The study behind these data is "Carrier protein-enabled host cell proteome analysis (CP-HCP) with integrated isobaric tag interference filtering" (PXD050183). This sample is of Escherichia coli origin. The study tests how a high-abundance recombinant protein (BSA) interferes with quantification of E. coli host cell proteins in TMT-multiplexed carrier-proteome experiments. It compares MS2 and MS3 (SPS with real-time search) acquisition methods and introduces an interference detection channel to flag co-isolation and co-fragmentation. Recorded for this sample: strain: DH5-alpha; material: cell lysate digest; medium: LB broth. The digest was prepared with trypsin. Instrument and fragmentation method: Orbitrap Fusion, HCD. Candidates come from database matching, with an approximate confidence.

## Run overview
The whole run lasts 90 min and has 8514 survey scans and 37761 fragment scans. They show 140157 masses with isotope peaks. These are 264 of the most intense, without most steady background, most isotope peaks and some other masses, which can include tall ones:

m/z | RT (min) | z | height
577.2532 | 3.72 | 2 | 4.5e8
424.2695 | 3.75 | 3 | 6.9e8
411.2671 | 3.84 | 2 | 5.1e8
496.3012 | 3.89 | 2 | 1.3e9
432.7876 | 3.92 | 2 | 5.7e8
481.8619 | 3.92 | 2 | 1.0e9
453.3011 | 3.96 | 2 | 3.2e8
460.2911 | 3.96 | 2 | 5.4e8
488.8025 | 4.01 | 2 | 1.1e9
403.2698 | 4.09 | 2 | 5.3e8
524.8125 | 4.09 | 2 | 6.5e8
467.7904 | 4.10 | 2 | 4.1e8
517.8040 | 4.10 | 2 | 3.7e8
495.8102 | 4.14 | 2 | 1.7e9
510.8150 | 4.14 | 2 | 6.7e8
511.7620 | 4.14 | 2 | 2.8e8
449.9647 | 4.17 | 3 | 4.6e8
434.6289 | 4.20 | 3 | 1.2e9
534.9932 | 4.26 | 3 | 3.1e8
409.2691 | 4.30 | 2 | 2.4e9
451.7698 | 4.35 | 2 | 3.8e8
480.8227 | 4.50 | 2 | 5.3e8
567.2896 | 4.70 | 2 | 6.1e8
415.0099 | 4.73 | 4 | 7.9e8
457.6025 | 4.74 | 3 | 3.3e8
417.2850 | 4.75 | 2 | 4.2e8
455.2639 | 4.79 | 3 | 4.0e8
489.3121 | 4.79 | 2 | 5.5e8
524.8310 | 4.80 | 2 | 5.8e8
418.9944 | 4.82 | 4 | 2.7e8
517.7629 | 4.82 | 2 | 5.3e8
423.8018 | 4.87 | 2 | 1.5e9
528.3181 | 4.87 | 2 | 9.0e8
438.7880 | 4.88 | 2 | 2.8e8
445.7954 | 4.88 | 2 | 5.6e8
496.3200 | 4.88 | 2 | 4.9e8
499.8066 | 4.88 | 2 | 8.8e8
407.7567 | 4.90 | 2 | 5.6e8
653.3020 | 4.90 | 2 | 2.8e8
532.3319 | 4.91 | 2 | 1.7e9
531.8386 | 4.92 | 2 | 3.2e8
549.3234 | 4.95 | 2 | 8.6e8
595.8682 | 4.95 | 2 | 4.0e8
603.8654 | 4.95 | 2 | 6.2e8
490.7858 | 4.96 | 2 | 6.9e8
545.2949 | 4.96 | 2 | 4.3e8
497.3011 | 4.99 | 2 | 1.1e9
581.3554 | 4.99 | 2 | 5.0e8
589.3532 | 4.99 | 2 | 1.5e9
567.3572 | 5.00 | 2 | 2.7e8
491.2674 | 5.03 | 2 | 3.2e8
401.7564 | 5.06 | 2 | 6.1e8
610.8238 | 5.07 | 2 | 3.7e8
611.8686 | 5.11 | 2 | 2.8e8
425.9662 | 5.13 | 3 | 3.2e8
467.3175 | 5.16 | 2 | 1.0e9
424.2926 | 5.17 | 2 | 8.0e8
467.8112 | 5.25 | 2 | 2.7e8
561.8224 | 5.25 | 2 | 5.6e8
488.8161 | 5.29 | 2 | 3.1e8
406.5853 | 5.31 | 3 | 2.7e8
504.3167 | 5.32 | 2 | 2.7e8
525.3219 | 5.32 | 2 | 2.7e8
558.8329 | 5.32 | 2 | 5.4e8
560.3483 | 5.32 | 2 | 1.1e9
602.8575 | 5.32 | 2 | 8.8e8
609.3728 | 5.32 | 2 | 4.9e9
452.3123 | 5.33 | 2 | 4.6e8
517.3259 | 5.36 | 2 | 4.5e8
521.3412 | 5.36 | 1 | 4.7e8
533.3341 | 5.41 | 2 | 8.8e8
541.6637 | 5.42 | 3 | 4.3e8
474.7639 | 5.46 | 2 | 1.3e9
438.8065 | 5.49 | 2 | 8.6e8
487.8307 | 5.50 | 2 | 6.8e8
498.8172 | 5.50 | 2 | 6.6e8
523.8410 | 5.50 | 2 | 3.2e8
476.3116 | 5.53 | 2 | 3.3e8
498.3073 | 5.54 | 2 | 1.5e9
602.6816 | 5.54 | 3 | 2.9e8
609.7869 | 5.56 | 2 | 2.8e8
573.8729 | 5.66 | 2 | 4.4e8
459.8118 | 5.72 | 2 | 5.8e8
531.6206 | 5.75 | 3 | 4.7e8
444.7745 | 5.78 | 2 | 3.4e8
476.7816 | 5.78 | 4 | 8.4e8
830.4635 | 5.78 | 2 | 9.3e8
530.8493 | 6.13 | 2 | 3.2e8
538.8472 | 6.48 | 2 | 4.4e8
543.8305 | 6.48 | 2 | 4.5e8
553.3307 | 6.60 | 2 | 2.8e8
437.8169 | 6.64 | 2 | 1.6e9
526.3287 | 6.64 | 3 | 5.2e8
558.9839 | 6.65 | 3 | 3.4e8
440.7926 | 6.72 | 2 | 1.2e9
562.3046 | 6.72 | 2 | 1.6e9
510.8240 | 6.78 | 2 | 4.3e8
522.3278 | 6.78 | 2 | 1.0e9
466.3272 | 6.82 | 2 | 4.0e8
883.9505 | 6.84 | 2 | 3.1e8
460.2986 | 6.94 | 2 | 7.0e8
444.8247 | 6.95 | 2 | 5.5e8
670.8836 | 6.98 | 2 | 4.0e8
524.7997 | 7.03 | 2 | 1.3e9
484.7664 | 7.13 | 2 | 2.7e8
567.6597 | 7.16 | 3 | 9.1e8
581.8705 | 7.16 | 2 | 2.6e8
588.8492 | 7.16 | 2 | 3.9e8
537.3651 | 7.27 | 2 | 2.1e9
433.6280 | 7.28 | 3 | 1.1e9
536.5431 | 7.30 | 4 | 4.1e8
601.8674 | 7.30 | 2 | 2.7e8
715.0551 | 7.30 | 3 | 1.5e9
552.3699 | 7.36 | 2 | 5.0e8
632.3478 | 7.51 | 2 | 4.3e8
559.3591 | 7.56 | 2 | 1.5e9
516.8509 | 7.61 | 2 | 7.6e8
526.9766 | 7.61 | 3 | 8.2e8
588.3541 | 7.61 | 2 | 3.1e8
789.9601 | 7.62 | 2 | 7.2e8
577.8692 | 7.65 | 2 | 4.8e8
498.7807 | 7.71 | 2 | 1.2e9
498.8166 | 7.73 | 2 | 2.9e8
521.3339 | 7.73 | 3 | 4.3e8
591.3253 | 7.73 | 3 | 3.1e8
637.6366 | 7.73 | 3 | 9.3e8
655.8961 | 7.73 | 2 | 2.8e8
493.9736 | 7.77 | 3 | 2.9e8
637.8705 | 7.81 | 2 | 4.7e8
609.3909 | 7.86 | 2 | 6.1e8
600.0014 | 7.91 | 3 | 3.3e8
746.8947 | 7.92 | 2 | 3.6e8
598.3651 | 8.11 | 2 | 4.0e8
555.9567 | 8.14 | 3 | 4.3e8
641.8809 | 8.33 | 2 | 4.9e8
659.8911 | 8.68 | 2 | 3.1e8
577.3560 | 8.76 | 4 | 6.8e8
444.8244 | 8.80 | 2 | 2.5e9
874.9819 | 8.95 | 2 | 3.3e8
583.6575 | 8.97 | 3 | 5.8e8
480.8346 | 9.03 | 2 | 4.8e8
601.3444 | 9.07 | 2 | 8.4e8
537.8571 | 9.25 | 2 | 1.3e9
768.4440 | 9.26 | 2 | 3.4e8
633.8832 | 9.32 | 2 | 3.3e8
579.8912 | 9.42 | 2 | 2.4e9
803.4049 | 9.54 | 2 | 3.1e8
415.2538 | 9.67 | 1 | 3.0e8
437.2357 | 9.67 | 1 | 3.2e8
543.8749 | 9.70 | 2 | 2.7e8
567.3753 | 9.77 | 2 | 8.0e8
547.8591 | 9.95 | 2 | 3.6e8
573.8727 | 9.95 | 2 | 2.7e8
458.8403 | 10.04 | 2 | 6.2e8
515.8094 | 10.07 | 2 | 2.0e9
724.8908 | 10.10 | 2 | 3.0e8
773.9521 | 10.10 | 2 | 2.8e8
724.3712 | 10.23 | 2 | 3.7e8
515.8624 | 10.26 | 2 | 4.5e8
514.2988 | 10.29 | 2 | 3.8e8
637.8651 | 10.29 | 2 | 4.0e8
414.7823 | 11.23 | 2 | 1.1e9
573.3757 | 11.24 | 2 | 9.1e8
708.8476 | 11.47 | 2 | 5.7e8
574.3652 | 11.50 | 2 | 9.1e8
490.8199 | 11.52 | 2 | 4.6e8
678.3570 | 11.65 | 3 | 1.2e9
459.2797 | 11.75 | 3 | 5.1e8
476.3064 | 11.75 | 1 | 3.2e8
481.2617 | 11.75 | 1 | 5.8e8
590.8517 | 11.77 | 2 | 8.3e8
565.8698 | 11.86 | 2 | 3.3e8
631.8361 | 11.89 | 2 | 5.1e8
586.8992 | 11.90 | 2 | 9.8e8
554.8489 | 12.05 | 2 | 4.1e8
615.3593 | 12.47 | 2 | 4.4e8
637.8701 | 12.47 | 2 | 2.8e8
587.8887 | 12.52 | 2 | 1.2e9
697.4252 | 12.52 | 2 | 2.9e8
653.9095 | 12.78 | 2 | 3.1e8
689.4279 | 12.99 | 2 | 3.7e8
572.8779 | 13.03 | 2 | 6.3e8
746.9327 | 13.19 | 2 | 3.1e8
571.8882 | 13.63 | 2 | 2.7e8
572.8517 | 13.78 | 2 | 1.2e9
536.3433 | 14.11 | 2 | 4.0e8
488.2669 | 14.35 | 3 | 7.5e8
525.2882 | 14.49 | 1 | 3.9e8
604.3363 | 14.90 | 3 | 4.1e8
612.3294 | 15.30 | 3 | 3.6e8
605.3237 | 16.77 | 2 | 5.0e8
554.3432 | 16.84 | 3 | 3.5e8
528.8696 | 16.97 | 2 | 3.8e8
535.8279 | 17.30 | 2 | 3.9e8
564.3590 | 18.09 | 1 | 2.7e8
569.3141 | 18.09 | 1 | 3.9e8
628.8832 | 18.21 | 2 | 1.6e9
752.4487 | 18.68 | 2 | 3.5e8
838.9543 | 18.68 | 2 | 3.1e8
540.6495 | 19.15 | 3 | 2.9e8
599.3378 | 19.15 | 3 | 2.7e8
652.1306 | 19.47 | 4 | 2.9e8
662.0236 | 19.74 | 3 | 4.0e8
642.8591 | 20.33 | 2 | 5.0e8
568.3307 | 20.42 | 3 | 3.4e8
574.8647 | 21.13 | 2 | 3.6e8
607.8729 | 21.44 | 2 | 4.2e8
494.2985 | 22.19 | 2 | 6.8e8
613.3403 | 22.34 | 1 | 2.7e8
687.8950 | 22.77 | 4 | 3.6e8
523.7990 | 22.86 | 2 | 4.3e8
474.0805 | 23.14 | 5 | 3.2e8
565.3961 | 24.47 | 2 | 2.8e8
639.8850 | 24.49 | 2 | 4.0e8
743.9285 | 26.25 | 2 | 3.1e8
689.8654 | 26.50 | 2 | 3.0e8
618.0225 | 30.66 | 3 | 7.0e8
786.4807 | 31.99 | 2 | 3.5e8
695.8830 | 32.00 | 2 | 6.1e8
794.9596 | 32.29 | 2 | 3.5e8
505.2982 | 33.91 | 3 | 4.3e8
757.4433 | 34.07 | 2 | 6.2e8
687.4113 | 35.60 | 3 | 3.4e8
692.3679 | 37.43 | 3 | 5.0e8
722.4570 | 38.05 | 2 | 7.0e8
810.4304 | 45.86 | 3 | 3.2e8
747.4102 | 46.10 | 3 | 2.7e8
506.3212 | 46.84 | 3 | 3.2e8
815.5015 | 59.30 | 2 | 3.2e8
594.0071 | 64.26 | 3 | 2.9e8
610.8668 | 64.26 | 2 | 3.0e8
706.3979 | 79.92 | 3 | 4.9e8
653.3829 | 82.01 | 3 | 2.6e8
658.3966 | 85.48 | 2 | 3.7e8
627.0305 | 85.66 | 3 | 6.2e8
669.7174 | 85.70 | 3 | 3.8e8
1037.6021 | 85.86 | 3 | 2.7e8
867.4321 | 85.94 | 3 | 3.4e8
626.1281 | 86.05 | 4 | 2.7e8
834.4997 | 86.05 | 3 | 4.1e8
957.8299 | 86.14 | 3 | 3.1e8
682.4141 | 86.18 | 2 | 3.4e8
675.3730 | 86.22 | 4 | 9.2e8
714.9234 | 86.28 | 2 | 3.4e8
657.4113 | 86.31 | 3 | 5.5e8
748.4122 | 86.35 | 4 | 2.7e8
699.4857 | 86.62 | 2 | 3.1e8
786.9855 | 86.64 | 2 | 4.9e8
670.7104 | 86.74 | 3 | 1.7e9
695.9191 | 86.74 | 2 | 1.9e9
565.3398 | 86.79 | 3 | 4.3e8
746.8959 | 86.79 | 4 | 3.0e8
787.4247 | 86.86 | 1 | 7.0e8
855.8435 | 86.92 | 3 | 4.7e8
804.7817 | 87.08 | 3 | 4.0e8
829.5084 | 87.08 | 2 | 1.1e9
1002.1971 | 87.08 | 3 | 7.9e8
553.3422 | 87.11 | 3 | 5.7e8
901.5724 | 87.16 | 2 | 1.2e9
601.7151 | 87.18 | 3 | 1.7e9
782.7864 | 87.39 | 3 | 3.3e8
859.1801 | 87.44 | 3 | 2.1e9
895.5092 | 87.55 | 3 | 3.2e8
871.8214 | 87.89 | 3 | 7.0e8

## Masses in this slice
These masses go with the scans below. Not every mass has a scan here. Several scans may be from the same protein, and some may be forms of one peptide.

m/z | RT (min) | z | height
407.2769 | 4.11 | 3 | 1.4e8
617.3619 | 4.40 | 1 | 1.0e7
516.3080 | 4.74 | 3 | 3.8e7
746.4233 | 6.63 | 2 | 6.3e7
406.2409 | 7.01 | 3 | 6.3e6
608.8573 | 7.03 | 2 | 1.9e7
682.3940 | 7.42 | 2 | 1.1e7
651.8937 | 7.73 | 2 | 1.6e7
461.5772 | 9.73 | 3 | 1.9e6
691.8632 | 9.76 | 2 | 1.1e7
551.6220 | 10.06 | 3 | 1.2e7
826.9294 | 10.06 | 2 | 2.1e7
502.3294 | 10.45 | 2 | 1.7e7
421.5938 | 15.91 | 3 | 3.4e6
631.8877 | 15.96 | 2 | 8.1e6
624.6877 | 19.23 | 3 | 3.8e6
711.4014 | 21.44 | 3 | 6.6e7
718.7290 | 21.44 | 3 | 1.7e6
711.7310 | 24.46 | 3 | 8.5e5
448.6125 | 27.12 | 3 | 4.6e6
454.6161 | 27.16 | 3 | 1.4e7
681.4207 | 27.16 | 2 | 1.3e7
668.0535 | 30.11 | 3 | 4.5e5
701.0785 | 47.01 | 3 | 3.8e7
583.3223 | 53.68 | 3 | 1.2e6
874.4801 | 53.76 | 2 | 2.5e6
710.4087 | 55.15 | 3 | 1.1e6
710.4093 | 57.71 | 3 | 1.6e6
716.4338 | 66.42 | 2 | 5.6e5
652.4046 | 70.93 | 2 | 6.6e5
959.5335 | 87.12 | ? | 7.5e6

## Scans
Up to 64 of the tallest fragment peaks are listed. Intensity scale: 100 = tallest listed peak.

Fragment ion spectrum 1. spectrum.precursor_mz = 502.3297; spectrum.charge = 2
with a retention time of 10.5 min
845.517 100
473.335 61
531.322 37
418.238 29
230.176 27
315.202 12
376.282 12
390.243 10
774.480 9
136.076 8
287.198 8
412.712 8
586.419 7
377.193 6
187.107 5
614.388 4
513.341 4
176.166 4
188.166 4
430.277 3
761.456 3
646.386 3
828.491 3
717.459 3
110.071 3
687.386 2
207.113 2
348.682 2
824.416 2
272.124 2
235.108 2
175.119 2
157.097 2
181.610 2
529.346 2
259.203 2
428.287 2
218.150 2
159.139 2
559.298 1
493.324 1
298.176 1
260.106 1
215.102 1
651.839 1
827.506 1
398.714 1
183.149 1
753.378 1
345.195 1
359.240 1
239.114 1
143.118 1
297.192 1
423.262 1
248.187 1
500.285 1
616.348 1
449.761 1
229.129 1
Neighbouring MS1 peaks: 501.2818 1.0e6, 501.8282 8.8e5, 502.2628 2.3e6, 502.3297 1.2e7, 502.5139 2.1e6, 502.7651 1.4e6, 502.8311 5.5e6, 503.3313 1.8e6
Labelled peaks: no ion series assigned
Leading candidate: not identified

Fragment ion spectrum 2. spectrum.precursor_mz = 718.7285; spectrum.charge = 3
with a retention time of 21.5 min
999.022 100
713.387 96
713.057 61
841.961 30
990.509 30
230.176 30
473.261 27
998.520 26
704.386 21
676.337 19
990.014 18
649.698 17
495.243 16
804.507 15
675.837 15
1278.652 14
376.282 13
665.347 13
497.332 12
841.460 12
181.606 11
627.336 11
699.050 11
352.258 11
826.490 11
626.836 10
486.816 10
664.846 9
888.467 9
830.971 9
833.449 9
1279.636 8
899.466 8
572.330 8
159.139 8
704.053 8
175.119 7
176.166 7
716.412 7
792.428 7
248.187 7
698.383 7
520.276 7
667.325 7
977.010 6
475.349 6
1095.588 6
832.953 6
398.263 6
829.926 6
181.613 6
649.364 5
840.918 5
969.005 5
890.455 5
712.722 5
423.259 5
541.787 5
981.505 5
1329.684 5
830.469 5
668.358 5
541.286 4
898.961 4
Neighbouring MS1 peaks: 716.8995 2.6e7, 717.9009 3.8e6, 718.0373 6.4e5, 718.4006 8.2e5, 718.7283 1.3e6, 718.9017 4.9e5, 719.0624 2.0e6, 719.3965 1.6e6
Labelled peaks: y1 at 376.282, y2 at 475.349, y5 at 826.490, y7 at 998.520, y8 at 1095.588, y13²⁺ at 841.460, y14²⁺ at 898.961, b2 at 473.261, b3 at 572.330, b10²⁺ at 664.846, y7-NH3 at 981.505, y13-NH3²⁺ at 832.953, y14-NH3²⁺ at 890.455, precursor-H2O³⁺ at 712.722, precursor-NH3³⁺ at 713.057, b10²⁺ 13C at 665.347, precursor-NH3³⁺ 13C at 713.387, y13-NH3²⁺ 13C at 833.449, y14²⁺ 13C at 899.466
Leading candidate: (tmt)-QDVPSFRPGDTVEVK(tmt) + a sodium ion in place of a proton (+21.982 Da) (site open) (prob. 0.90)

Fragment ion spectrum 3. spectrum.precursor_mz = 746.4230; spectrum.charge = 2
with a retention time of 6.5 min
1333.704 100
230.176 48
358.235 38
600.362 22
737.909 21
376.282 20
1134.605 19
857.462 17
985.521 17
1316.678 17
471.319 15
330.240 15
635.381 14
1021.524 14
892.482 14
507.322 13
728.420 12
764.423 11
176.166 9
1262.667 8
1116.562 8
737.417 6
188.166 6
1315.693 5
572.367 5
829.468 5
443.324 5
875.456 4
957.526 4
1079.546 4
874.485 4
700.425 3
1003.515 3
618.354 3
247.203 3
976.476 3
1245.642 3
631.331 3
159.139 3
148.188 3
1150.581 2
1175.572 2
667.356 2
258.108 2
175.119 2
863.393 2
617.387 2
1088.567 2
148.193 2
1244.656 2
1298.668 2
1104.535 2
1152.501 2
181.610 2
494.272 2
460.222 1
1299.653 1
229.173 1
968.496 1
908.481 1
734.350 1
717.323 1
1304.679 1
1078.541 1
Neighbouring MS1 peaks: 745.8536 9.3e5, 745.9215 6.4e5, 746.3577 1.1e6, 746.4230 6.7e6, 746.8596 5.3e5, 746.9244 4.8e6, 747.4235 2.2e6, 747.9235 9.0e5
Labelled peaks: y1 at 376.282, y2 at 507.322, y3 at 635.381, y4 at 764.423, y5 at 892.482, y6 at 1021.524, y7 at 1134.605, b1 at 358.235, b2 at 471.319, b3 at 600.362, b4 at 728.420, b5 at 857.462, b6 at 985.521, b7 at 1116.562, y3-NH3 at 618.354, y5-H2O at 874.485, y5-NH3 at 875.456, y6-H2O at 1003.515, b6-NH3 at 968.496, a1 at 330.240, a2 at 443.324, a3 at 572.367, a4 at 700.425, a5 at 829.468, a6 at 957.526, a7 at 1088.567, precursor-H2O²⁺ at 737.417, precursor-NH3²⁺ at 737.909, internal-EQ at 258.108
Leading candidate: (tmt)-QLEQEQMK(tmt) (prob. 0.99)

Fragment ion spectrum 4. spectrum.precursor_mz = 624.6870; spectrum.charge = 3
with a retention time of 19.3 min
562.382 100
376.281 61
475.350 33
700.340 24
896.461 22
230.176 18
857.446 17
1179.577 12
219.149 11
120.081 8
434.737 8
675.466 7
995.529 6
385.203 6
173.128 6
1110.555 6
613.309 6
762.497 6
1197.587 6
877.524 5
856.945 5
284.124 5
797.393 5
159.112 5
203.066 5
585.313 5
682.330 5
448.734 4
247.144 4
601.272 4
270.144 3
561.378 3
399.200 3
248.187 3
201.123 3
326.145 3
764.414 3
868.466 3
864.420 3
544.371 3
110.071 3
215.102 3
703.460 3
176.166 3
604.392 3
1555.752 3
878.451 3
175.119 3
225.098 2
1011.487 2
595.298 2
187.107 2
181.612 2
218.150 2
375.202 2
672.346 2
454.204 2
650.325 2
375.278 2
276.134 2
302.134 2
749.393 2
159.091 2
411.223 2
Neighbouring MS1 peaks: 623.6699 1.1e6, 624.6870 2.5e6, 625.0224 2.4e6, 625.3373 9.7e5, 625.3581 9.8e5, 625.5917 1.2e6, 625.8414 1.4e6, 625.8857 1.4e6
Labelled peaks: y4 at 675.466, y5 at 762.497, y6 at 877.524, b2 at 247.144, b3 at 375.202, b5 at 613.309, b6 at 700.340, b7 at 797.393, b7²⁺ at 399.200, b8 at 896.461, b8²⁺ at 448.734, b9 at 995.529, b10 at 1110.555, b11 at 1197.587, b5-H2O at 595.298, b6-H2O at 682.330, b8-H2O at 878.451, b11-H2O at 1179.577, a2 at 219.149, a5 at 585.313, a6 at 672.346, a8 at 868.466, internal-SV-CO at 159.112, internal-SI-CO at 173.128, internal-SV at 187.107, internal-SI at 201.123, internal-DS at 203.066, internal-VD at 215.102, internal-HS at 225.098, internal-FQ at 276.134, internal-VDS-H2O at 284.124, internal-VDS at 302.134, internal-THS at 326.145, internal-PVVD at 411.223, internal-QTHS at 454.204, imm H at 110.071, imm F at 120.081
Leading candidate: VFQTHSPVVDSISVK(tmt) (prob. 0.99)

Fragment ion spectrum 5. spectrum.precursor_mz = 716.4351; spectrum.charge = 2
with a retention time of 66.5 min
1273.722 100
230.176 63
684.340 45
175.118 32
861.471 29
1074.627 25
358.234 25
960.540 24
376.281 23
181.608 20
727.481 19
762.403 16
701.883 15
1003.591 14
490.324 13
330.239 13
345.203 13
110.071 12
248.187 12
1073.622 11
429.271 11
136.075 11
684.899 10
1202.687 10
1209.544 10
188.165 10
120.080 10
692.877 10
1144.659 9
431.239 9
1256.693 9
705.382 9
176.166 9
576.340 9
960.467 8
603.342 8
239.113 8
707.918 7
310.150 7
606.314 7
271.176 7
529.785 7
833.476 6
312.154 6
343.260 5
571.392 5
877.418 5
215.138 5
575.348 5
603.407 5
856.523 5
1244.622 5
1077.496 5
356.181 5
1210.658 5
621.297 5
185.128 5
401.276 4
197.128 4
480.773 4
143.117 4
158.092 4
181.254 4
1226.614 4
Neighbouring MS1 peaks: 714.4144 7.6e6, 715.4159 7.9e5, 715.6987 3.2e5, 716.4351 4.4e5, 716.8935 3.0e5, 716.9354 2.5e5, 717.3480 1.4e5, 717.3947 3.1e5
Labelled peaks: y1 at 175.118, y5 at 571.392, y7 at 727.481, y8 at 856.523, y9 at 1003.591, y10 at 1074.627, b1 at 358.234, b2 at 429.271, b3 at 576.340, b4 at 705.382, b5 at 762.403, b6 at 861.471, b7 at 960.540, b8 at 1073.622, b9 at 1144.659, y1-NH3 at 158.092, y2-NH3 at 271.176, a1 at 330.239, a2 at 401.276, a6 at 833.476, precursor-NH3²⁺ at 707.918, imm F at 120.080
Leading candidate: (tmt)-QAFEGVVIAIR (prob. 0.99)

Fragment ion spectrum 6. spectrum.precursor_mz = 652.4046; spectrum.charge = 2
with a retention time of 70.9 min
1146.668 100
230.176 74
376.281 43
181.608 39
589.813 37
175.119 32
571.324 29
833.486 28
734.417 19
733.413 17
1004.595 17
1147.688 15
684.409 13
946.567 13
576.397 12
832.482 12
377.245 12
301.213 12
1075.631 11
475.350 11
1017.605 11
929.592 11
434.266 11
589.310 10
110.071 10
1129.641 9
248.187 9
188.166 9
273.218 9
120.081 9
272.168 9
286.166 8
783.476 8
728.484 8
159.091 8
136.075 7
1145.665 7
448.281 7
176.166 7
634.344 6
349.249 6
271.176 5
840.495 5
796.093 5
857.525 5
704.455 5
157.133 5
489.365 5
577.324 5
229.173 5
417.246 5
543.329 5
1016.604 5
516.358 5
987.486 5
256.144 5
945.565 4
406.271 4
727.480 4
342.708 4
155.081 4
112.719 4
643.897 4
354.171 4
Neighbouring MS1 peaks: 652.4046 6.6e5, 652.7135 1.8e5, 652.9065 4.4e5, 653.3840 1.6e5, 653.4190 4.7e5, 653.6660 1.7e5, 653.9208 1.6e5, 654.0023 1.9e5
Compared with scan 5, this peptide measures about 128.06 Da lighter. The peaks in common include scan 5's y1 and y7. Moved by the same mass: scan 5's b2 to 301.213 (b1 here), b3 to 448.281 (b2 here), b4 to 577.324 (b3 here), b5 to 634.344 (b4 here), b6 to 733.413 (b5 here).
Labelled peaks: y1 at 175.119, y7 at 727.480, b1 at 301.213, b2 at 448.281, b3 at 577.324, b4 at 634.344, b5 at 733.413, b6 at 832.482, b7 at 945.565, b8 at 1016.604, y2-NH3 at 271.176, a1 at 273.218, precursor-NH3²⁺ at 643.897, imm F at 120.081
Leading candidate: (tmt)-AFEGVVIAIR (prob. 0.90)

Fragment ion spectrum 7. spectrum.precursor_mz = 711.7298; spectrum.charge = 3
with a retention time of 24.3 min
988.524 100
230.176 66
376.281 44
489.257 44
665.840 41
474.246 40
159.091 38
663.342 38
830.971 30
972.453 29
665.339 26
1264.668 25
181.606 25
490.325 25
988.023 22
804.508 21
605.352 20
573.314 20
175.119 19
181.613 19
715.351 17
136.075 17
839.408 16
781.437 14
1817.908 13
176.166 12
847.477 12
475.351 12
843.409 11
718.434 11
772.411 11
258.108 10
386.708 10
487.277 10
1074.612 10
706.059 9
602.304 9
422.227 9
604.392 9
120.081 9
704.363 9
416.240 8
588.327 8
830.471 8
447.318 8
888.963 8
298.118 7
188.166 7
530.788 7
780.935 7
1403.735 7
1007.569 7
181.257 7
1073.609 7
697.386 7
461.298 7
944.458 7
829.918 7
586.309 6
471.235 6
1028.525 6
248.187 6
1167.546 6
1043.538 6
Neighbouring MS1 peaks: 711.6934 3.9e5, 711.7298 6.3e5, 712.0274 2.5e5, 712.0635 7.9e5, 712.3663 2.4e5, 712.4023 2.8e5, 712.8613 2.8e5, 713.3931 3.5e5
Labelled peaks: y1 at 376.281, y2 at 475.351, y3 at 604.392, y5 at 804.508, y8 at 1073.609, y12²⁺ at 780.935, y13²⁺ at 830.471, b2 at 474.246, b3 at 573.314, b7²⁺ at 530.788, b10²⁺ at 665.339, b13²⁺ at 829.918, b7-NH3 at 1043.538, precursor-NH3³⁺ at 706.059, imm F at 120.081, b10²⁺ 13C at 665.840
Leading candidate: (tmt)-Q(deam)DVPSFRPGDTVEVK(tmt) (prob. 0.98)

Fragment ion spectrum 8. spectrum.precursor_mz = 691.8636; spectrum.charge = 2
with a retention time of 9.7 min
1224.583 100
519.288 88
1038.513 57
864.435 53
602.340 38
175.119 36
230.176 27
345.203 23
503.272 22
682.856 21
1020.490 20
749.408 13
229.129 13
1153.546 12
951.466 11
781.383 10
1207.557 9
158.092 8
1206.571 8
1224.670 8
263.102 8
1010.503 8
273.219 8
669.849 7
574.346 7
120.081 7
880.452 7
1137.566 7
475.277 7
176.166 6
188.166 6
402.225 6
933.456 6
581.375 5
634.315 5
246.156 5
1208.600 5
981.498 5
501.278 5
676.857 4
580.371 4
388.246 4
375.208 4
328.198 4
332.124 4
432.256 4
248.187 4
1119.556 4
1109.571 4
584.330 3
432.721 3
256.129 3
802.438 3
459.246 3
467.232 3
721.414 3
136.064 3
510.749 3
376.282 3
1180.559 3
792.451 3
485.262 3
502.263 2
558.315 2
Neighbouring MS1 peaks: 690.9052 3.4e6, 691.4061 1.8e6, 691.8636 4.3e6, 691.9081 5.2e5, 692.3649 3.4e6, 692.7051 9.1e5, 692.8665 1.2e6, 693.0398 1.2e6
Labelled peaks: y1 at 175.119, y2 at 246.156, y4 at 432.256, y5 at 519.288, y6 at 634.315, y7 at 781.383, y8 at 880.452, y9 at 981.498, b1 at 345.203, b2 at 402.225, b3 at 503.272, b4 at 602.340, b5 at 749.408, b6 at 864.435, b7 at 951.466, b8 at 1038.513, b9 at 1137.566, b10 at 1208.600, y1-NH3 at 158.092, y2-NH3 at 229.129, y3-NH3 at 328.198, y5-H2O at 501.278, y5-NH3 at 502.263, b3-H2O at 485.262, b4-H2O at 584.330, b7-H2O at 933.456, b8-H2O at 1020.490, b9-H2O at 1119.556, a3 at 475.277, a5 at 721.414, a8 at 1010.503, a9 at 1109.571, precursor-H2O²⁺ at 682.856, internal-FD at 263.102, imm F at 120.081
Leading candidate: (tmt)-DGTVFDSSVAR (prob. 0.99)

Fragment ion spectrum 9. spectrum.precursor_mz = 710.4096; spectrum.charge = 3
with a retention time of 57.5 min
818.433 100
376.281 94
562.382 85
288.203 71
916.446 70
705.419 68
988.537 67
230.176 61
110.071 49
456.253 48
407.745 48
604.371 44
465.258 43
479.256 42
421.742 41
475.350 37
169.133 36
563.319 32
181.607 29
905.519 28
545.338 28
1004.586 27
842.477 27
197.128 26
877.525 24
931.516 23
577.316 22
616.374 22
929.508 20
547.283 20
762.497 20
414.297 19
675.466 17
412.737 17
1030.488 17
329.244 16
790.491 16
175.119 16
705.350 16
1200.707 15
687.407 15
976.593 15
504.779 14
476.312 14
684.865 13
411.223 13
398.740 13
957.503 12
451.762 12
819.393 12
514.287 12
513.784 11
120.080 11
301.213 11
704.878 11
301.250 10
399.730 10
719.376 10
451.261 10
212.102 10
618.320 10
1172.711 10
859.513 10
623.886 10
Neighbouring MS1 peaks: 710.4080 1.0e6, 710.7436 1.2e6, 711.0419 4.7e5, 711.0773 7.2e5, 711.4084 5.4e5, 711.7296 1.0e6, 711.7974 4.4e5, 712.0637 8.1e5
Labelled peaks: y1 at 376.281, y2 at 475.350, y3 at 562.382, y4 at 675.466, y5 at 790.491, y6 at 905.519, y7 at 1004.586, y9 at 1200.707, b1 at 329.244, b2 at 476.312, b3 at 604.371, b4 at 705.419, b5 at 842.477, b5²⁺ at 421.742, b6 at 929.508, b6²⁺ at 465.258, b7²⁺ at 513.784, b8²⁺ at 563.319, b4-H2O at 687.407, b5-H2O²⁺ at 412.737, b6-H2O²⁺ at 456.253, b7-H2O²⁺ at 504.779, b11-NH3²⁺ at 719.376, a1 at 301.250, internal-PV-CO at 169.133, internal-PV at 197.128, internal-PVVD at 411.223, imm H at 110.071, imm F at 120.080, b7²⁺ 13C at 514.287
Leading candidate: (tmt)-VFQTHSPVVDS(fo)ISVK(tmt) (prob. 0.40); else (tmt)-VFQTHS(fo)PVVDSISVK(tmt) (prob. 0.35)
Localization is not certain.

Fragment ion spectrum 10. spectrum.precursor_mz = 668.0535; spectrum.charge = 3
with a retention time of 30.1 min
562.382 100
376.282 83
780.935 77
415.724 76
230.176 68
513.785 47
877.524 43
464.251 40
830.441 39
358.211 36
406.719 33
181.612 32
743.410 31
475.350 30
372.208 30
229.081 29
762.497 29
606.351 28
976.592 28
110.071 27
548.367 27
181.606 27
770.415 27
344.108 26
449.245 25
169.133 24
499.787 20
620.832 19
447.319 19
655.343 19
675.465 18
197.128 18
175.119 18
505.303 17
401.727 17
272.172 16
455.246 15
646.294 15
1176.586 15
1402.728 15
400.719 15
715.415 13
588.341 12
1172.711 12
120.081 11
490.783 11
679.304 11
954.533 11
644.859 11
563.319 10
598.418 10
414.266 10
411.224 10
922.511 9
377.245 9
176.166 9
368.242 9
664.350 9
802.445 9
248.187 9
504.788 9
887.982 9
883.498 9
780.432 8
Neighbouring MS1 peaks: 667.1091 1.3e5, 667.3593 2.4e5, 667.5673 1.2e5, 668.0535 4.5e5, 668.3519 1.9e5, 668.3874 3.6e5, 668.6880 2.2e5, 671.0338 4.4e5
Compared with scan 4, the neutral mass is about 130.10 Da heavier. Recurring here: scan 4's y4, y5 and y6. Shifted by that mass, divided by the ion's charge: that scan's b2 to 377.245 (b1 here), b3 to 505.303 (b2 here), b5 to 743.410 (b4 here), b6 to 830.441 (b5 here), b7²⁺ to 464.251 (b6²⁺ here).
Labelled peaks: y1 at 376.282, y2 at 475.350, y3 at 562.382, y4 at 675.465, y5 at 762.497, y6 at 877.524, y7 at 976.592, y9 at 1172.711, b1 at 377.245, b2 at 505.303, b3 at 606.351, b4 at 743.410, b4²⁺ at 372.208, b5 at 830.441, b5²⁺ at 415.724, b6²⁺ at 464.251, b7²⁺ at 513.785, b8²⁺ at 563.319, b9²⁺ at 620.832, b10²⁺ at 664.350, b3-H2O at 588.341, b5-H2O²⁺ at 406.719, b6-H2O²⁺ at 455.246, b10-H2O²⁺ at 655.343, a4 at 715.415, a5 at 802.445, internal-PV-CO at 169.133, internal-PV at 197.128, internal-PVVD at 411.224, imm H at 110.071, imm F at 120.081
Leading candidate: (tmt)-FQTHSPVVDSISVK(tmt) (prob. 0.99)

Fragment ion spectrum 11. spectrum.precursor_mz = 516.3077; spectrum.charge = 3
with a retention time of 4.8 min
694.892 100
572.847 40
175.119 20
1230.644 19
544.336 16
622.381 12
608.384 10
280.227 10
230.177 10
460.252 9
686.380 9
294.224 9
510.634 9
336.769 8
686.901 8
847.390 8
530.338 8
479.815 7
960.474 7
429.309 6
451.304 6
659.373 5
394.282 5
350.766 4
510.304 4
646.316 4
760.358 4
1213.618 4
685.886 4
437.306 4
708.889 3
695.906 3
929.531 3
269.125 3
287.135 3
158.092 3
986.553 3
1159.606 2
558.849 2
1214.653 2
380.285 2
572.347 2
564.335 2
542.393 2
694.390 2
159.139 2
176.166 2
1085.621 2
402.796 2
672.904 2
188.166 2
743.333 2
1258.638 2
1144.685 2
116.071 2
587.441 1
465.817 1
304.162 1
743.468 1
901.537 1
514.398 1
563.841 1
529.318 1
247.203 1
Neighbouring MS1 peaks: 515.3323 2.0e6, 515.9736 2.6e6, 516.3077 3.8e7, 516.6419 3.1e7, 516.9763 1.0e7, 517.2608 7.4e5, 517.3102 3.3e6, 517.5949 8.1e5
Labelled peaks: y1 at 175.119, y2 at 304.162, y4 at 460.252, y6 at 646.316, y7 at 760.358, y8 at 847.390, y9 at 960.474, b1 at 587.441, b1²⁺ at 294.224, b2²⁺ at 350.766, b3²⁺ at 394.282, b4²⁺ at 451.304, b5²⁺ at 479.815, b6²⁺ at 544.336, b7 at 1144.685, b7²⁺ at 572.847, b8²⁺ at 622.381, b9²⁺ at 686.901, y1-NH3 at 158.092, y2-NH3 at 287.135, y7-NH3 at 743.333, b7-H2O²⁺ at 563.841, b7-NH3²⁺ at 564.335, precursor-H2O³⁺ at 510.304, precursor-NH3³⁺ at 510.634
Leading candidate: (tmt)-K(tmt)ISNGEGVER (prob. 0.99)

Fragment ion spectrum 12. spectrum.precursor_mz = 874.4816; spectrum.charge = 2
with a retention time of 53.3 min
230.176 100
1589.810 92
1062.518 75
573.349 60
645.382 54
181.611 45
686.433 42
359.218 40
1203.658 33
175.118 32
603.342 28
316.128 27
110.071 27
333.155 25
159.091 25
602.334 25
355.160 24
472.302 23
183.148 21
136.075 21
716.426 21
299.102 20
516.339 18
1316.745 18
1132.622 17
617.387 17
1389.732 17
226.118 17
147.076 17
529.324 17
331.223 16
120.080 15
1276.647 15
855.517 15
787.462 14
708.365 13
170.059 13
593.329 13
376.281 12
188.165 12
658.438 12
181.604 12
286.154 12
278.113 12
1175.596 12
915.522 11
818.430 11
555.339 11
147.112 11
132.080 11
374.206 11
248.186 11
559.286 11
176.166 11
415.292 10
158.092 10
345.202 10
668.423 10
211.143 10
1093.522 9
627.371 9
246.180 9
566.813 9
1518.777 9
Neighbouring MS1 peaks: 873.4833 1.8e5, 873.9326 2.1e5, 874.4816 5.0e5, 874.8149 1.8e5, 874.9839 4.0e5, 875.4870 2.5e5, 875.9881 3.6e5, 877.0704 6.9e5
Labelled peaks: y1 at 175.118, y6 at 708.365, y9 at 1062.518, y10 at 1175.596, y11 at 1276.647, y12 at 1389.732, b1 at 359.218, b2 at 472.302, b3 at 573.349, b4 at 686.433, y1-NH3 at 158.092, y2-H2O at 286.154, b3-H2O at 555.339, b4-H2O at 668.423, a1 at 331.223, internal-PQE at 355.160, imm Y at 136.075
Leading candidate: (tmt)-ELTIPQELAYGER (prob. 0.99)

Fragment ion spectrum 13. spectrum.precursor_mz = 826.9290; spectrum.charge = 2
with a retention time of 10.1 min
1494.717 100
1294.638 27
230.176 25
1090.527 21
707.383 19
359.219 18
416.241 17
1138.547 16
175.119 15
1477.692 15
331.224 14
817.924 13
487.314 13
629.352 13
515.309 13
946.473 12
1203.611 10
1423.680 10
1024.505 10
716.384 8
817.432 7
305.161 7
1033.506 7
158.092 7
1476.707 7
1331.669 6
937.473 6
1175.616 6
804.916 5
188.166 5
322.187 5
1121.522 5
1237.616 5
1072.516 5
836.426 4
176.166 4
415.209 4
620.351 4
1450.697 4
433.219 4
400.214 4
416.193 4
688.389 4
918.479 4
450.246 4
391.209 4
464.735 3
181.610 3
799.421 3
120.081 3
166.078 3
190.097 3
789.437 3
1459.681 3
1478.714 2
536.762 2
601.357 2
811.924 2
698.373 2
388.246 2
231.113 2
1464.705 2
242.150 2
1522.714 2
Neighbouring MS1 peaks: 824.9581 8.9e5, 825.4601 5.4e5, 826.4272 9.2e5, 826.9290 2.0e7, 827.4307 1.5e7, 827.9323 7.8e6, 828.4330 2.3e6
Labelled peaks: y1 at 175.119, y2 at 322.187, y3 at 450.246, y5 at 620.351, y6 at 707.383, y7 at 836.426, y8 at 937.473, y9 at 1024.505, y10 at 1138.547, y11 at 1237.616, y12 at 1294.638, b1 at 359.219, b2 at 416.241, b3 at 515.309, b4 at 629.352, b5 at 716.384, b6 at 817.432, b7 at 946.473, b8 at 1033.506, b9 at 1090.527, b10 at 1203.611, b11 at 1331.669, b12 at 1478.714, y1-NH3 at 158.092, y2-NH3 at 305.161, y3-NH3 at 433.219, y10-NH3 at 1121.522, b5-H2O at 698.373, b6-H2O at 799.421, b9-H2O at 1072.516, a1 at 331.224, a2 at 388.246, a3 at 487.314, a7 at 918.479, a10 at 1175.616, precursor-H2O²⁺ at 817.924, internal-LQ at 242.150, imm F at 120.081
Leading candidate: (tmt)-EGVNSTESGLQFR (prob. 0.99)

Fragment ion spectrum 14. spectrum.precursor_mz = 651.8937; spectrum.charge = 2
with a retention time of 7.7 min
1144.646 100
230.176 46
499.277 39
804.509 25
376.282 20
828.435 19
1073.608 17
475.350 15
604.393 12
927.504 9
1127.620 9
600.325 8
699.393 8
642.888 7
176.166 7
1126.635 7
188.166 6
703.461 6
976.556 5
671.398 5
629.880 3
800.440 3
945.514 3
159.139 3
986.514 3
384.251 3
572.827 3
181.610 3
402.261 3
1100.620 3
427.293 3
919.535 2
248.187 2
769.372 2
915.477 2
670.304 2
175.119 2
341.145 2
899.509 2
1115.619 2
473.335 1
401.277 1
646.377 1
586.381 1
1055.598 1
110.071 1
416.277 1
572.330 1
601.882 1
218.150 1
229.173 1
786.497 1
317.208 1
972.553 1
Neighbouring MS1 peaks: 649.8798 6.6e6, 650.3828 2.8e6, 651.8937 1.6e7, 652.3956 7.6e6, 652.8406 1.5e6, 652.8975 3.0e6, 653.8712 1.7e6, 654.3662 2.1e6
Relative to scan 7, the neutral mass is about 830.39 Da lighter. Shared peaks include scan 7's y1, y2, y3 and y5.
Labelled peaks: y1 at 376.282, y2 at 475.350, y3 at 604.393, y4 at 703.461, y5 at 804.509, y6 at 919.535, y7 at 976.556, b2 at 384.251, b3 at 499.277, b4 at 600.325, b5 at 699.393, b6 at 828.435, b7 at 927.504, y3-H2O at 586.381, y5-H2O at 786.497, a4 at 572.330, a5 at 671.398, a6 at 800.440, a7 at 899.509, precursor-H2O²⁺ at 642.888
Leading candidate: (tmt)-PGDTVEVK(tmt) (prob. 0.99)

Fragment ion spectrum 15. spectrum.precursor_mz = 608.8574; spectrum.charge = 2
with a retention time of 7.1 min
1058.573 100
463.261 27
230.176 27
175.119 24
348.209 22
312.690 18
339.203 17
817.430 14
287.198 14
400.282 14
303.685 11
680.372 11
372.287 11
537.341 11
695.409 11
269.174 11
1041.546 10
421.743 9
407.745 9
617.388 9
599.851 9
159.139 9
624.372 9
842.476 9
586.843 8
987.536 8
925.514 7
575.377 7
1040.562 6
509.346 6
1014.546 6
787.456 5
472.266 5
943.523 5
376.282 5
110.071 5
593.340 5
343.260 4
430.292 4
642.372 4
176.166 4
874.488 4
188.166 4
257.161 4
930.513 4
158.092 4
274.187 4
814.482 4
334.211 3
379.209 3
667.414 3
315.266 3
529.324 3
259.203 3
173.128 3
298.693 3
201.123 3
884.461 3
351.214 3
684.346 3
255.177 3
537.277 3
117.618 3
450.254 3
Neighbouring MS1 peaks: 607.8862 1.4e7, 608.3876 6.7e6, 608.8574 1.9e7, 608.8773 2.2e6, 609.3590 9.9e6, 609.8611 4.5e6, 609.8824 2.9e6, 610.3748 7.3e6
Labelled peaks: y1 at 175.119, y2 at 274.187, y5 at 593.340, y6 at 680.372, y7 at 817.430, y8 at 930.513, b1 at 287.198, b2 at 400.282, b3 at 537.341, b4 at 624.372, b4²⁺ at 312.690, b5 at 695.409, b5²⁺ at 348.209, b6 at 842.476, b6²⁺ at 421.743, b7 at 943.523, b7²⁺ at 472.266, y1-NH3 at 158.092, y2-NH3 at 257.161, b4-H2O²⁺ at 303.685, b5-H2O²⁺ at 339.203, b7-H2O at 925.514, b7-H2O²⁺ at 463.261, a1 at 259.203, a2 at 372.287, a3 at 509.346, a5 at 667.414, a6 at 814.482, precursor-H2O²⁺ at 599.851, internal-TV-CO at 173.128, internal-TV at 201.123, imm H at 110.071
Leading candidate: (tmt)-GLHSAFTVR (prob. 0.99)

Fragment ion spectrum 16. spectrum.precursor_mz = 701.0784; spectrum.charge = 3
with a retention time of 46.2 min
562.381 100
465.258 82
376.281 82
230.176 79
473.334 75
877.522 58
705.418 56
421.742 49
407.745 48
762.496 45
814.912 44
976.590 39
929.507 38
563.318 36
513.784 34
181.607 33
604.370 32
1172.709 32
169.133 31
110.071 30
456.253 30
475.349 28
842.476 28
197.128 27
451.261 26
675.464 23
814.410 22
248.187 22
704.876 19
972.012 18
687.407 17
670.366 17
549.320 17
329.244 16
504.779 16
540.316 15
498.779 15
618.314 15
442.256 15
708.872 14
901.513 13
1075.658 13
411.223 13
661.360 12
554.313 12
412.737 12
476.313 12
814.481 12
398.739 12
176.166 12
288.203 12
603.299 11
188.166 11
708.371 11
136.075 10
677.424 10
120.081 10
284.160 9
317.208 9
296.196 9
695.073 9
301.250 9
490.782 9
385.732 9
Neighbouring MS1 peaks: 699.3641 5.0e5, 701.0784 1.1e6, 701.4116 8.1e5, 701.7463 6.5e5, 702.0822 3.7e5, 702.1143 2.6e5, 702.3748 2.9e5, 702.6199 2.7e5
Compared with scan 4, the neutral mass is about 229.17 Da heavier. Shared peaks include that scan's y4, y5 and y6. Moved by the same mass, divided by the ion's charge: that scan's b2 to 476.313, b3 to 604.370, b5 to 842.476, b6 to 929.507, b7²⁺ to 513.784.
Labelled peaks: y1 at 376.281, y2 at 475.349, y3 at 562.381, y4 at 675.464, y5 at 762.496, y6 at 877.522, y7 at 976.590, y8 at 1075.658, y9 at 1172.709, b1 at 329.244, b2 at 476.313, b3 at 604.370, b4 at 705.418, b5 at 842.476, b5²⁺ at 421.742, b6 at 929.507, b6²⁺ at 465.258, b7²⁺ at 513.784, b8²⁺ at 563.318, b10²⁺ at 670.366, b4-H2O at 687.407, b5-H2O²⁺ at 412.737, b6-H2O²⁺ at 456.253, b7-H2O²⁺ at 504.779, b8-H2O²⁺ at 554.313, b10-H2O²⁺ at 661.360, b11-H2O²⁺ at 704.876, a1 at 301.250, a4 at 677.424, a5 at 814.481, a6 at 901.513, precursor-H2O³⁺ at 695.073, internal-PV-CO at 169.133, internal-PV at 197.128, internal-SPV at 284.160, internal-PVV at 296.196, internal-PVVD at 411.223, imm H at 110.071, imm F at 120.081
Leading candidate: (tmt)-VFQTHSPVVDSISVK(tmt) (prob. 0.99)

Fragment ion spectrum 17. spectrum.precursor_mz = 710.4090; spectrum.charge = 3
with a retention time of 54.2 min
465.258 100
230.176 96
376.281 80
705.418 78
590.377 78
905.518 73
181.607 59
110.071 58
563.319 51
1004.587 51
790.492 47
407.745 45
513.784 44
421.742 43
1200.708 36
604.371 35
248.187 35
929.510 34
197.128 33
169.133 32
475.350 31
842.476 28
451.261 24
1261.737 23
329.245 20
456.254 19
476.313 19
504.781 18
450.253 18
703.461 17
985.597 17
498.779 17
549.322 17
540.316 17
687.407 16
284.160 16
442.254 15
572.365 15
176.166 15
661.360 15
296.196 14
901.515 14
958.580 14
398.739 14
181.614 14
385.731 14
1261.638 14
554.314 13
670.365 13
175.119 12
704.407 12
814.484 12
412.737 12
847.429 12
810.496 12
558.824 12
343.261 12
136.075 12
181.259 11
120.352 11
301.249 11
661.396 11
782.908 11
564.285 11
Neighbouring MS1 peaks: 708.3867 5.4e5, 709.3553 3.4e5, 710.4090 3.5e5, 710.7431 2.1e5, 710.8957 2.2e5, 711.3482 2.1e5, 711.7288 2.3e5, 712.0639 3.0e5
Compared with scan 16, the neutral mass is about 27.99 Da heavier. Shared peaks include scan 16's b5²⁺, b6, b6²⁺, b7²⁺, b8²⁺, b10²⁺, y1 and y2. Moved by the same mass: that scan's y3 to 590.377, y4 to 703.461, y5 to 790.492, y6 to 905.518, y7 to 1004.587.
Labelled peaks: y1 at 376.281, y2 at 475.350, y3 at 590.377, y4 at 703.461, y5 at 790.492, y6 at 905.518, y7 at 1004.587, y9 at 1200.708, b1 at 329.245, b2 at 476.313, b3 at 604.371, b4 at 705.418, b5 at 842.476, b5²⁺ at 421.742, b6 at 929.510, b6²⁺ at 465.258, b7²⁺ at 513.784, b8²⁺ at 563.319, b10²⁺ at 670.365, y3-H2O at 572.365, b4-H2O at 687.407, b5-H2O²⁺ at 412.737, b6-H2O²⁺ at 456.254, b7-H2O²⁺ at 504.781, b8-H2O²⁺ at 554.314, b10-H2O²⁺ at 661.360, a1 at 301.249, a5 at 814.484, a6 at 901.515, precursor-H2O³⁺ at 704.407, internal-PV-CO at 169.133, internal-PV at 197.128, internal-SPV at 284.160, internal-PVV at 296.196, imm H at 110.071
Leading candidate: (tmt)-VFQTHSPVVDSIS(fo)VK(tmt) (prob. 0.90)

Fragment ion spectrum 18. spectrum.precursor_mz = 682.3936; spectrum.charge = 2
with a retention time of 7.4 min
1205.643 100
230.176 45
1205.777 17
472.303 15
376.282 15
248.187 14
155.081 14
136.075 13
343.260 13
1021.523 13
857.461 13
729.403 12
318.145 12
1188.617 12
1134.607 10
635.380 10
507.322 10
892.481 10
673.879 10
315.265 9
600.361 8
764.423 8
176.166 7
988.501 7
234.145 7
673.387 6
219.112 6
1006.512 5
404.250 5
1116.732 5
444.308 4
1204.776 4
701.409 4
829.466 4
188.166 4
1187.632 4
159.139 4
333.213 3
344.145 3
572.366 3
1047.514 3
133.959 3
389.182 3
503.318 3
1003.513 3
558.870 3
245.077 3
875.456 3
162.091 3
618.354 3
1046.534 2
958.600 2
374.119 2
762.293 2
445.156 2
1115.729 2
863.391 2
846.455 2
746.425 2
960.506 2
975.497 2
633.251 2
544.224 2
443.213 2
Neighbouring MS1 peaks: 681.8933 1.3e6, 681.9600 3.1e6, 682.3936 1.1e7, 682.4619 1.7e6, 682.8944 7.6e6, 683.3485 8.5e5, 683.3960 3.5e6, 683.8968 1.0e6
Compared with scan 3, this peptide measures about 128.06 Da lighter. Shared peaks include that scan's y1, y2, y3, y4, y5 and y6. Shifted by that mass: scan 3's b2 to 343.260 (b1 here), b3 to 472.303 (b2 here), b4 to 600.361 (b3 here), b5 to 729.403 (b4 here), b6 to 857.461 (b5 here).
Labelled peaks: y1 at 376.282, y2 at 507.322, y3 at 635.380, y4 at 764.423, y5 at 892.481, y6 at 1021.523, b1 at 343.260, b2 at 472.303, b3 at 600.361, b4 at 729.403, b5 at 857.461, b6 at 988.501, y3-NH3 at 618.354, y4-H2O at 746.425, y5-NH3 at 875.456, y6-H2O at 1003.513, a1 at 315.265, a2 at 444.308, a3 at 572.366, a4 at 701.409, a5 at 829.466, a6 at 960.506, precursor-H2O²⁺ at 673.387, precursor-NH3²⁺ at 673.879
Leading candidate: (tmt)-LEQEQMK(tmt) (prob. 0.99)

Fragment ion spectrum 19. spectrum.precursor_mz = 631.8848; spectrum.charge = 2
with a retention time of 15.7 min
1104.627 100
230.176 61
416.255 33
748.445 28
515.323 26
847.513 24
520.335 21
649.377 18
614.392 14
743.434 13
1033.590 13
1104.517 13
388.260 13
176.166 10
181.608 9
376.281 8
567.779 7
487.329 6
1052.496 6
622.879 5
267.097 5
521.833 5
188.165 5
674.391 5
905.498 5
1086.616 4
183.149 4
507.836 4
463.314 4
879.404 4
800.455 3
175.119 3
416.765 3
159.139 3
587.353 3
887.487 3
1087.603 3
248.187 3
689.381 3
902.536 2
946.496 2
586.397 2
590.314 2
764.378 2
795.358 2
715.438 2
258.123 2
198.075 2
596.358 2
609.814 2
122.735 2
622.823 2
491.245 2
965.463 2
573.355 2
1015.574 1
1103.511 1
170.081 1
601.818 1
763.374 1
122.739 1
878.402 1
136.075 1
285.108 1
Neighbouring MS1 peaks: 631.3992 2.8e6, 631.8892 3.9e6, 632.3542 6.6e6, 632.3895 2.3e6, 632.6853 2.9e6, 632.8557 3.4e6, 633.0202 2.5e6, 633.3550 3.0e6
Labelled peaks: y1 at 376.281, y2 at 463.314, y3 at 520.335, y4 at 649.377, y5 at 748.445, y6 at 847.513, b1 at 416.255, b2 at 515.323, b3 at 614.392, b4 at 743.434, b5 at 800.455, b6 at 887.487, a1 at 388.260, a2 at 487.329, a3 at 586.397, a4 at 715.438, precursor-H2O²⁺ at 622.879
Leading candidate: (tmt)-WVVEGSK(tmt) (prob. 0.99)

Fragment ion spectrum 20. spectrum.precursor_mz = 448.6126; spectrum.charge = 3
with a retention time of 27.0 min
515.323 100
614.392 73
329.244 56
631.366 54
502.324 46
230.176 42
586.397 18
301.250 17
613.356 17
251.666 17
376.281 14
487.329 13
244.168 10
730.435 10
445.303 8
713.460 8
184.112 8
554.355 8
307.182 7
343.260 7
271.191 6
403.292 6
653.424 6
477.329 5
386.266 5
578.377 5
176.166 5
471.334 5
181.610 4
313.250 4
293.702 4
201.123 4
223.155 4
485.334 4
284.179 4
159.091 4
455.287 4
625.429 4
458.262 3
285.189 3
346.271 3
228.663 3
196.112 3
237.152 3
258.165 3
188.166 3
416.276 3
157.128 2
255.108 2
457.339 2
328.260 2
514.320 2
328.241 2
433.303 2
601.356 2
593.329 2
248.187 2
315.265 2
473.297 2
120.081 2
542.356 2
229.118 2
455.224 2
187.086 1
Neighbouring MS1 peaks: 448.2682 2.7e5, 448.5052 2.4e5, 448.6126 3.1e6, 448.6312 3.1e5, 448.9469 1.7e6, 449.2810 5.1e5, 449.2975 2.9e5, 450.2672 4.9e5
Labelled peaks: y1 at 376.281, y2 at 445.303, y2²⁺ at 223.155, y3 at 502.324, y3²⁺ at 251.666, y4 at 631.366, y5 at 730.435, b1 at 329.244, b2 at 515.323, b3 at 614.392, b4 at 713.460, y4-H2O at 613.356, y4-H2O²⁺ at 307.182, a1 at 301.250, a2 at 487.329, a3 at 586.397, imm W at 159.091
Leading candidate: (tmt)-VWVVEGS(-h2o)K(tmt) (prob. 0.90)

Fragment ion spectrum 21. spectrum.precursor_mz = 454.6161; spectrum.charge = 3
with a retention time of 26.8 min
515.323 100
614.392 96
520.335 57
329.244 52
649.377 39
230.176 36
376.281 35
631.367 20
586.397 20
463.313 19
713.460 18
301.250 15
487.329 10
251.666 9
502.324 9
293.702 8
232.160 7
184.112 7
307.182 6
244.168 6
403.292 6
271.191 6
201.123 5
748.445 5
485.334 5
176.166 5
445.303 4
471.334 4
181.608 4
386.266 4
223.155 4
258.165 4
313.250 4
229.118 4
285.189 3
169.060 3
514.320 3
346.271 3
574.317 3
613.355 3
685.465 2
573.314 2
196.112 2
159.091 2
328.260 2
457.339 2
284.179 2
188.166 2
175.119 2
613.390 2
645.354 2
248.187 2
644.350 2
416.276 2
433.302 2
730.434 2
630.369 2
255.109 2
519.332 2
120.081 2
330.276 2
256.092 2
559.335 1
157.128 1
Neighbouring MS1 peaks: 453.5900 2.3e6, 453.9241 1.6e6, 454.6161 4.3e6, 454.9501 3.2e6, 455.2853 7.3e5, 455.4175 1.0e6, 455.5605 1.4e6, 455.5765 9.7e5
Against scan 20, the neutral mass is about 18.01 Da heavier. Shared peaks include scan 20's b1, b2, b3, b4 and y1. Moved by the same mass, divided by the ion's charge: that scan's y2 to 463.313, y2²⁺ to 232.160, y3 to 520.335, y4 to 649.377, y5 to 748.445.
Labelled peaks: y1 at 376.281, y2 at 463.313, y2²⁺ at 232.160, y3 at 520.335, y4 at 649.377, y5 at 748.445, b1 at 329.244, b2 at 515.323, b3 at 614.392, b4 at 713.460, y2-H2O at 445.303, y2-H2O²⁺ at 223.155, y3-H2O at 502.324, y3-H2O²⁺ at 251.666, y4-H2O at 631.367, y5-H2O at 730.434, a1 at 301.250, a2 at 487.329, a3 at 586.397, a4 at 685.465, imm W at 159.091
Leading candidate: (tmt)-VWVVEGSK(tmt) (prob. 0.99)

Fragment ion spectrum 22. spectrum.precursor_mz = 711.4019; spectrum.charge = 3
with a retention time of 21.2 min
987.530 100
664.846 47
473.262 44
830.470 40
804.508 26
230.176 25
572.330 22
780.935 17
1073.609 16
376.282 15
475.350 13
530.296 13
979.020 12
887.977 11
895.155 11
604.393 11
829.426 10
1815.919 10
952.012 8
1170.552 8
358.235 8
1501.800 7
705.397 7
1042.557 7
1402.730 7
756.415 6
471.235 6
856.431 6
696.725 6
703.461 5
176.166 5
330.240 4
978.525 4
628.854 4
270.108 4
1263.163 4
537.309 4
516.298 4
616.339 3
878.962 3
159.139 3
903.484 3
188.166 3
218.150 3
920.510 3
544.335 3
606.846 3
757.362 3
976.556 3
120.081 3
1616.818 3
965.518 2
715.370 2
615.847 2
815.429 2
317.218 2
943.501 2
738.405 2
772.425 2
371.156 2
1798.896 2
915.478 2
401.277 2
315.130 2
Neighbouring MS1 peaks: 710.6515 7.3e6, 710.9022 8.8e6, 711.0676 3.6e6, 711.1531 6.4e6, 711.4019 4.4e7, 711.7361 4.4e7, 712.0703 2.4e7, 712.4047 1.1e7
Compared with scan 7, the neutral mass is about 0.98 Da lighter. Shared peaks include scan 7's y1, y2, y3, y5, y8, y12²⁺ and y13²⁺. Shifted by that mass, divided by the ion's charge: that scan's b2 to 473.262, b3 to 572.330, b7²⁺ to 530.296, b10²⁺ to 664.846, b13²⁺ to 829.426.
Labelled peaks: y1 at 376.282, y2 at 475.350, y3 at 604.393, y4 at 703.461, y5 at 804.508, y7 at 976.556, y8 at 1073.609, y8²⁺ at 537.309, y12²⁺ at 780.935, y13²⁺ at 830.470, y14²⁺ at 887.977, b1 at 358.235, b2 at 473.262, b3 at 572.330, b5 at 756.415, b6 at 903.484, b7²⁺ at 530.296, b10²⁺ at 664.846, b11²⁺ at 715.370, b13²⁺ at 829.426, b14²⁺ at 878.962, y9-NH3²⁺ at 606.846, y12-NH3²⁺ at 772.425, b5-H2O at 738.405, b7-NH3 at 1042.557, a1 at 330.240, a3 at 544.335, precursor-H2O³⁺ at 705.397, internal-PGD at 270.108, internal-PGDT at 371.156, imm F at 120.081
Leading candidate: (tmt)-QDVPSFRPGDTVEVK(tmt) (prob. 0.99)

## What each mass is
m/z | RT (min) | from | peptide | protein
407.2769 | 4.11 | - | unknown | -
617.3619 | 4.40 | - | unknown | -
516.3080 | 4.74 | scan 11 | (tmt)-K(tmt)ISNGEGVER | rplS
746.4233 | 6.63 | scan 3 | (tmt)-QLEQEQMK(tmt) | rplS
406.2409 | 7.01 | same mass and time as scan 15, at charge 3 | (tmt)-GLHSAFTVR | rplS
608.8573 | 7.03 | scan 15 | (tmt)-GLHSAFTVR | rplS
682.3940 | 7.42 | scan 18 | (tmt)-LEQEQMK(tmt) | rplS
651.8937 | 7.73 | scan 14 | (tmt)-PGDTVEVK(tmt) | rplS
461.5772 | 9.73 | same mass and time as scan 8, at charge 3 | (tmt)-DGTVFDSSVAR | fklB
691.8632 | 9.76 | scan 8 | (tmt)-DGTVFDSSVAR | fklB
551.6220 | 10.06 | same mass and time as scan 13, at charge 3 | (tmt)-EGVNSTESGLQFR | fklB
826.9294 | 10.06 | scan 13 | (tmt)-EGVNSTESGLQFR | fklB
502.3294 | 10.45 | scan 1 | unknown | -
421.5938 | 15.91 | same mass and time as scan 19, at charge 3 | (tmt)-WVVEGSK(tmt) | rplS
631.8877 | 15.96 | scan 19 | (tmt)-WVVEGSK(tmt) | rplS
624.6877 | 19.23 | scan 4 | VFQTHSPVVDSISVK(tmt) | rplS
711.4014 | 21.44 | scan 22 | (tmt)-QDVPSFRPGDTVEVK(tmt) | rplS
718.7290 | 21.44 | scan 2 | (tmt)-QDVPSFRPGDTVEVK(tmt) plus a sodium ion in place of a proton (+21.982 Da), site not determined | rplS
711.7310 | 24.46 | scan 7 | (tmt)-Q(deam)DVPSFRPGDTVEVK(tmt) | rplS
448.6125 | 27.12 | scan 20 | (tmt)-VWVVEGS(-h2o)K(tmt) | rplS
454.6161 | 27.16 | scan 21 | (tmt)-VWVVEGSK(tmt) | rplS
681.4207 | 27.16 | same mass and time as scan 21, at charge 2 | (tmt)-VWVVEGSK(tmt) | rplS
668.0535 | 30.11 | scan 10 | (tmt)-FQTHSPVVDSISVK(tmt) | rplS
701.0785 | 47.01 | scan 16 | (tmt)-VFQTHSPVVDSISVK(tmt) | rplS
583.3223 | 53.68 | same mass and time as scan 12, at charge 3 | (tmt)-ELTIPQELAYGER | fklB
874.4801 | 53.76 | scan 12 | (tmt)-ELTIPQELAYGER | fklB
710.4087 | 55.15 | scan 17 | (tmt)-VFQTHSPVVDSIS(fo)VK(tmt) | rplS
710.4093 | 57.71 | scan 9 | (tmt)-VFQTHSPVVDS(fo)ISVK(tmt) (only a guess) | rplS, if the peptide is right
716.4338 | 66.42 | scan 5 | (tmt)-QAFEGVVIAIR | rplS
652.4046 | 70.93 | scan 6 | (tmt)-AFEGVVIAIR | rplS
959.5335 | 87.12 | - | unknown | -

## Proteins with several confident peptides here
- Scans 2, 3, 4, 5, 6, 7, 10, 11, 14, 15, 16, 17, 18, 19, 20, 21 and 22: 12 peptides of Large ribosomal subunit protein bL19 (rplS, P0A7K8). These scans cover residues 7-37, 41-51 and 54-87 of its 115 residues. Scan 9 may belong here too.
- Scans 8, 12 and 13: 3 peptides of FKBP-type 22 kDa peptidyl-prolyl cis-trans isomerase (fklB, P0A9L3). These scans cover residues 95-107, 133-143 and 172-184 of its 206 residues.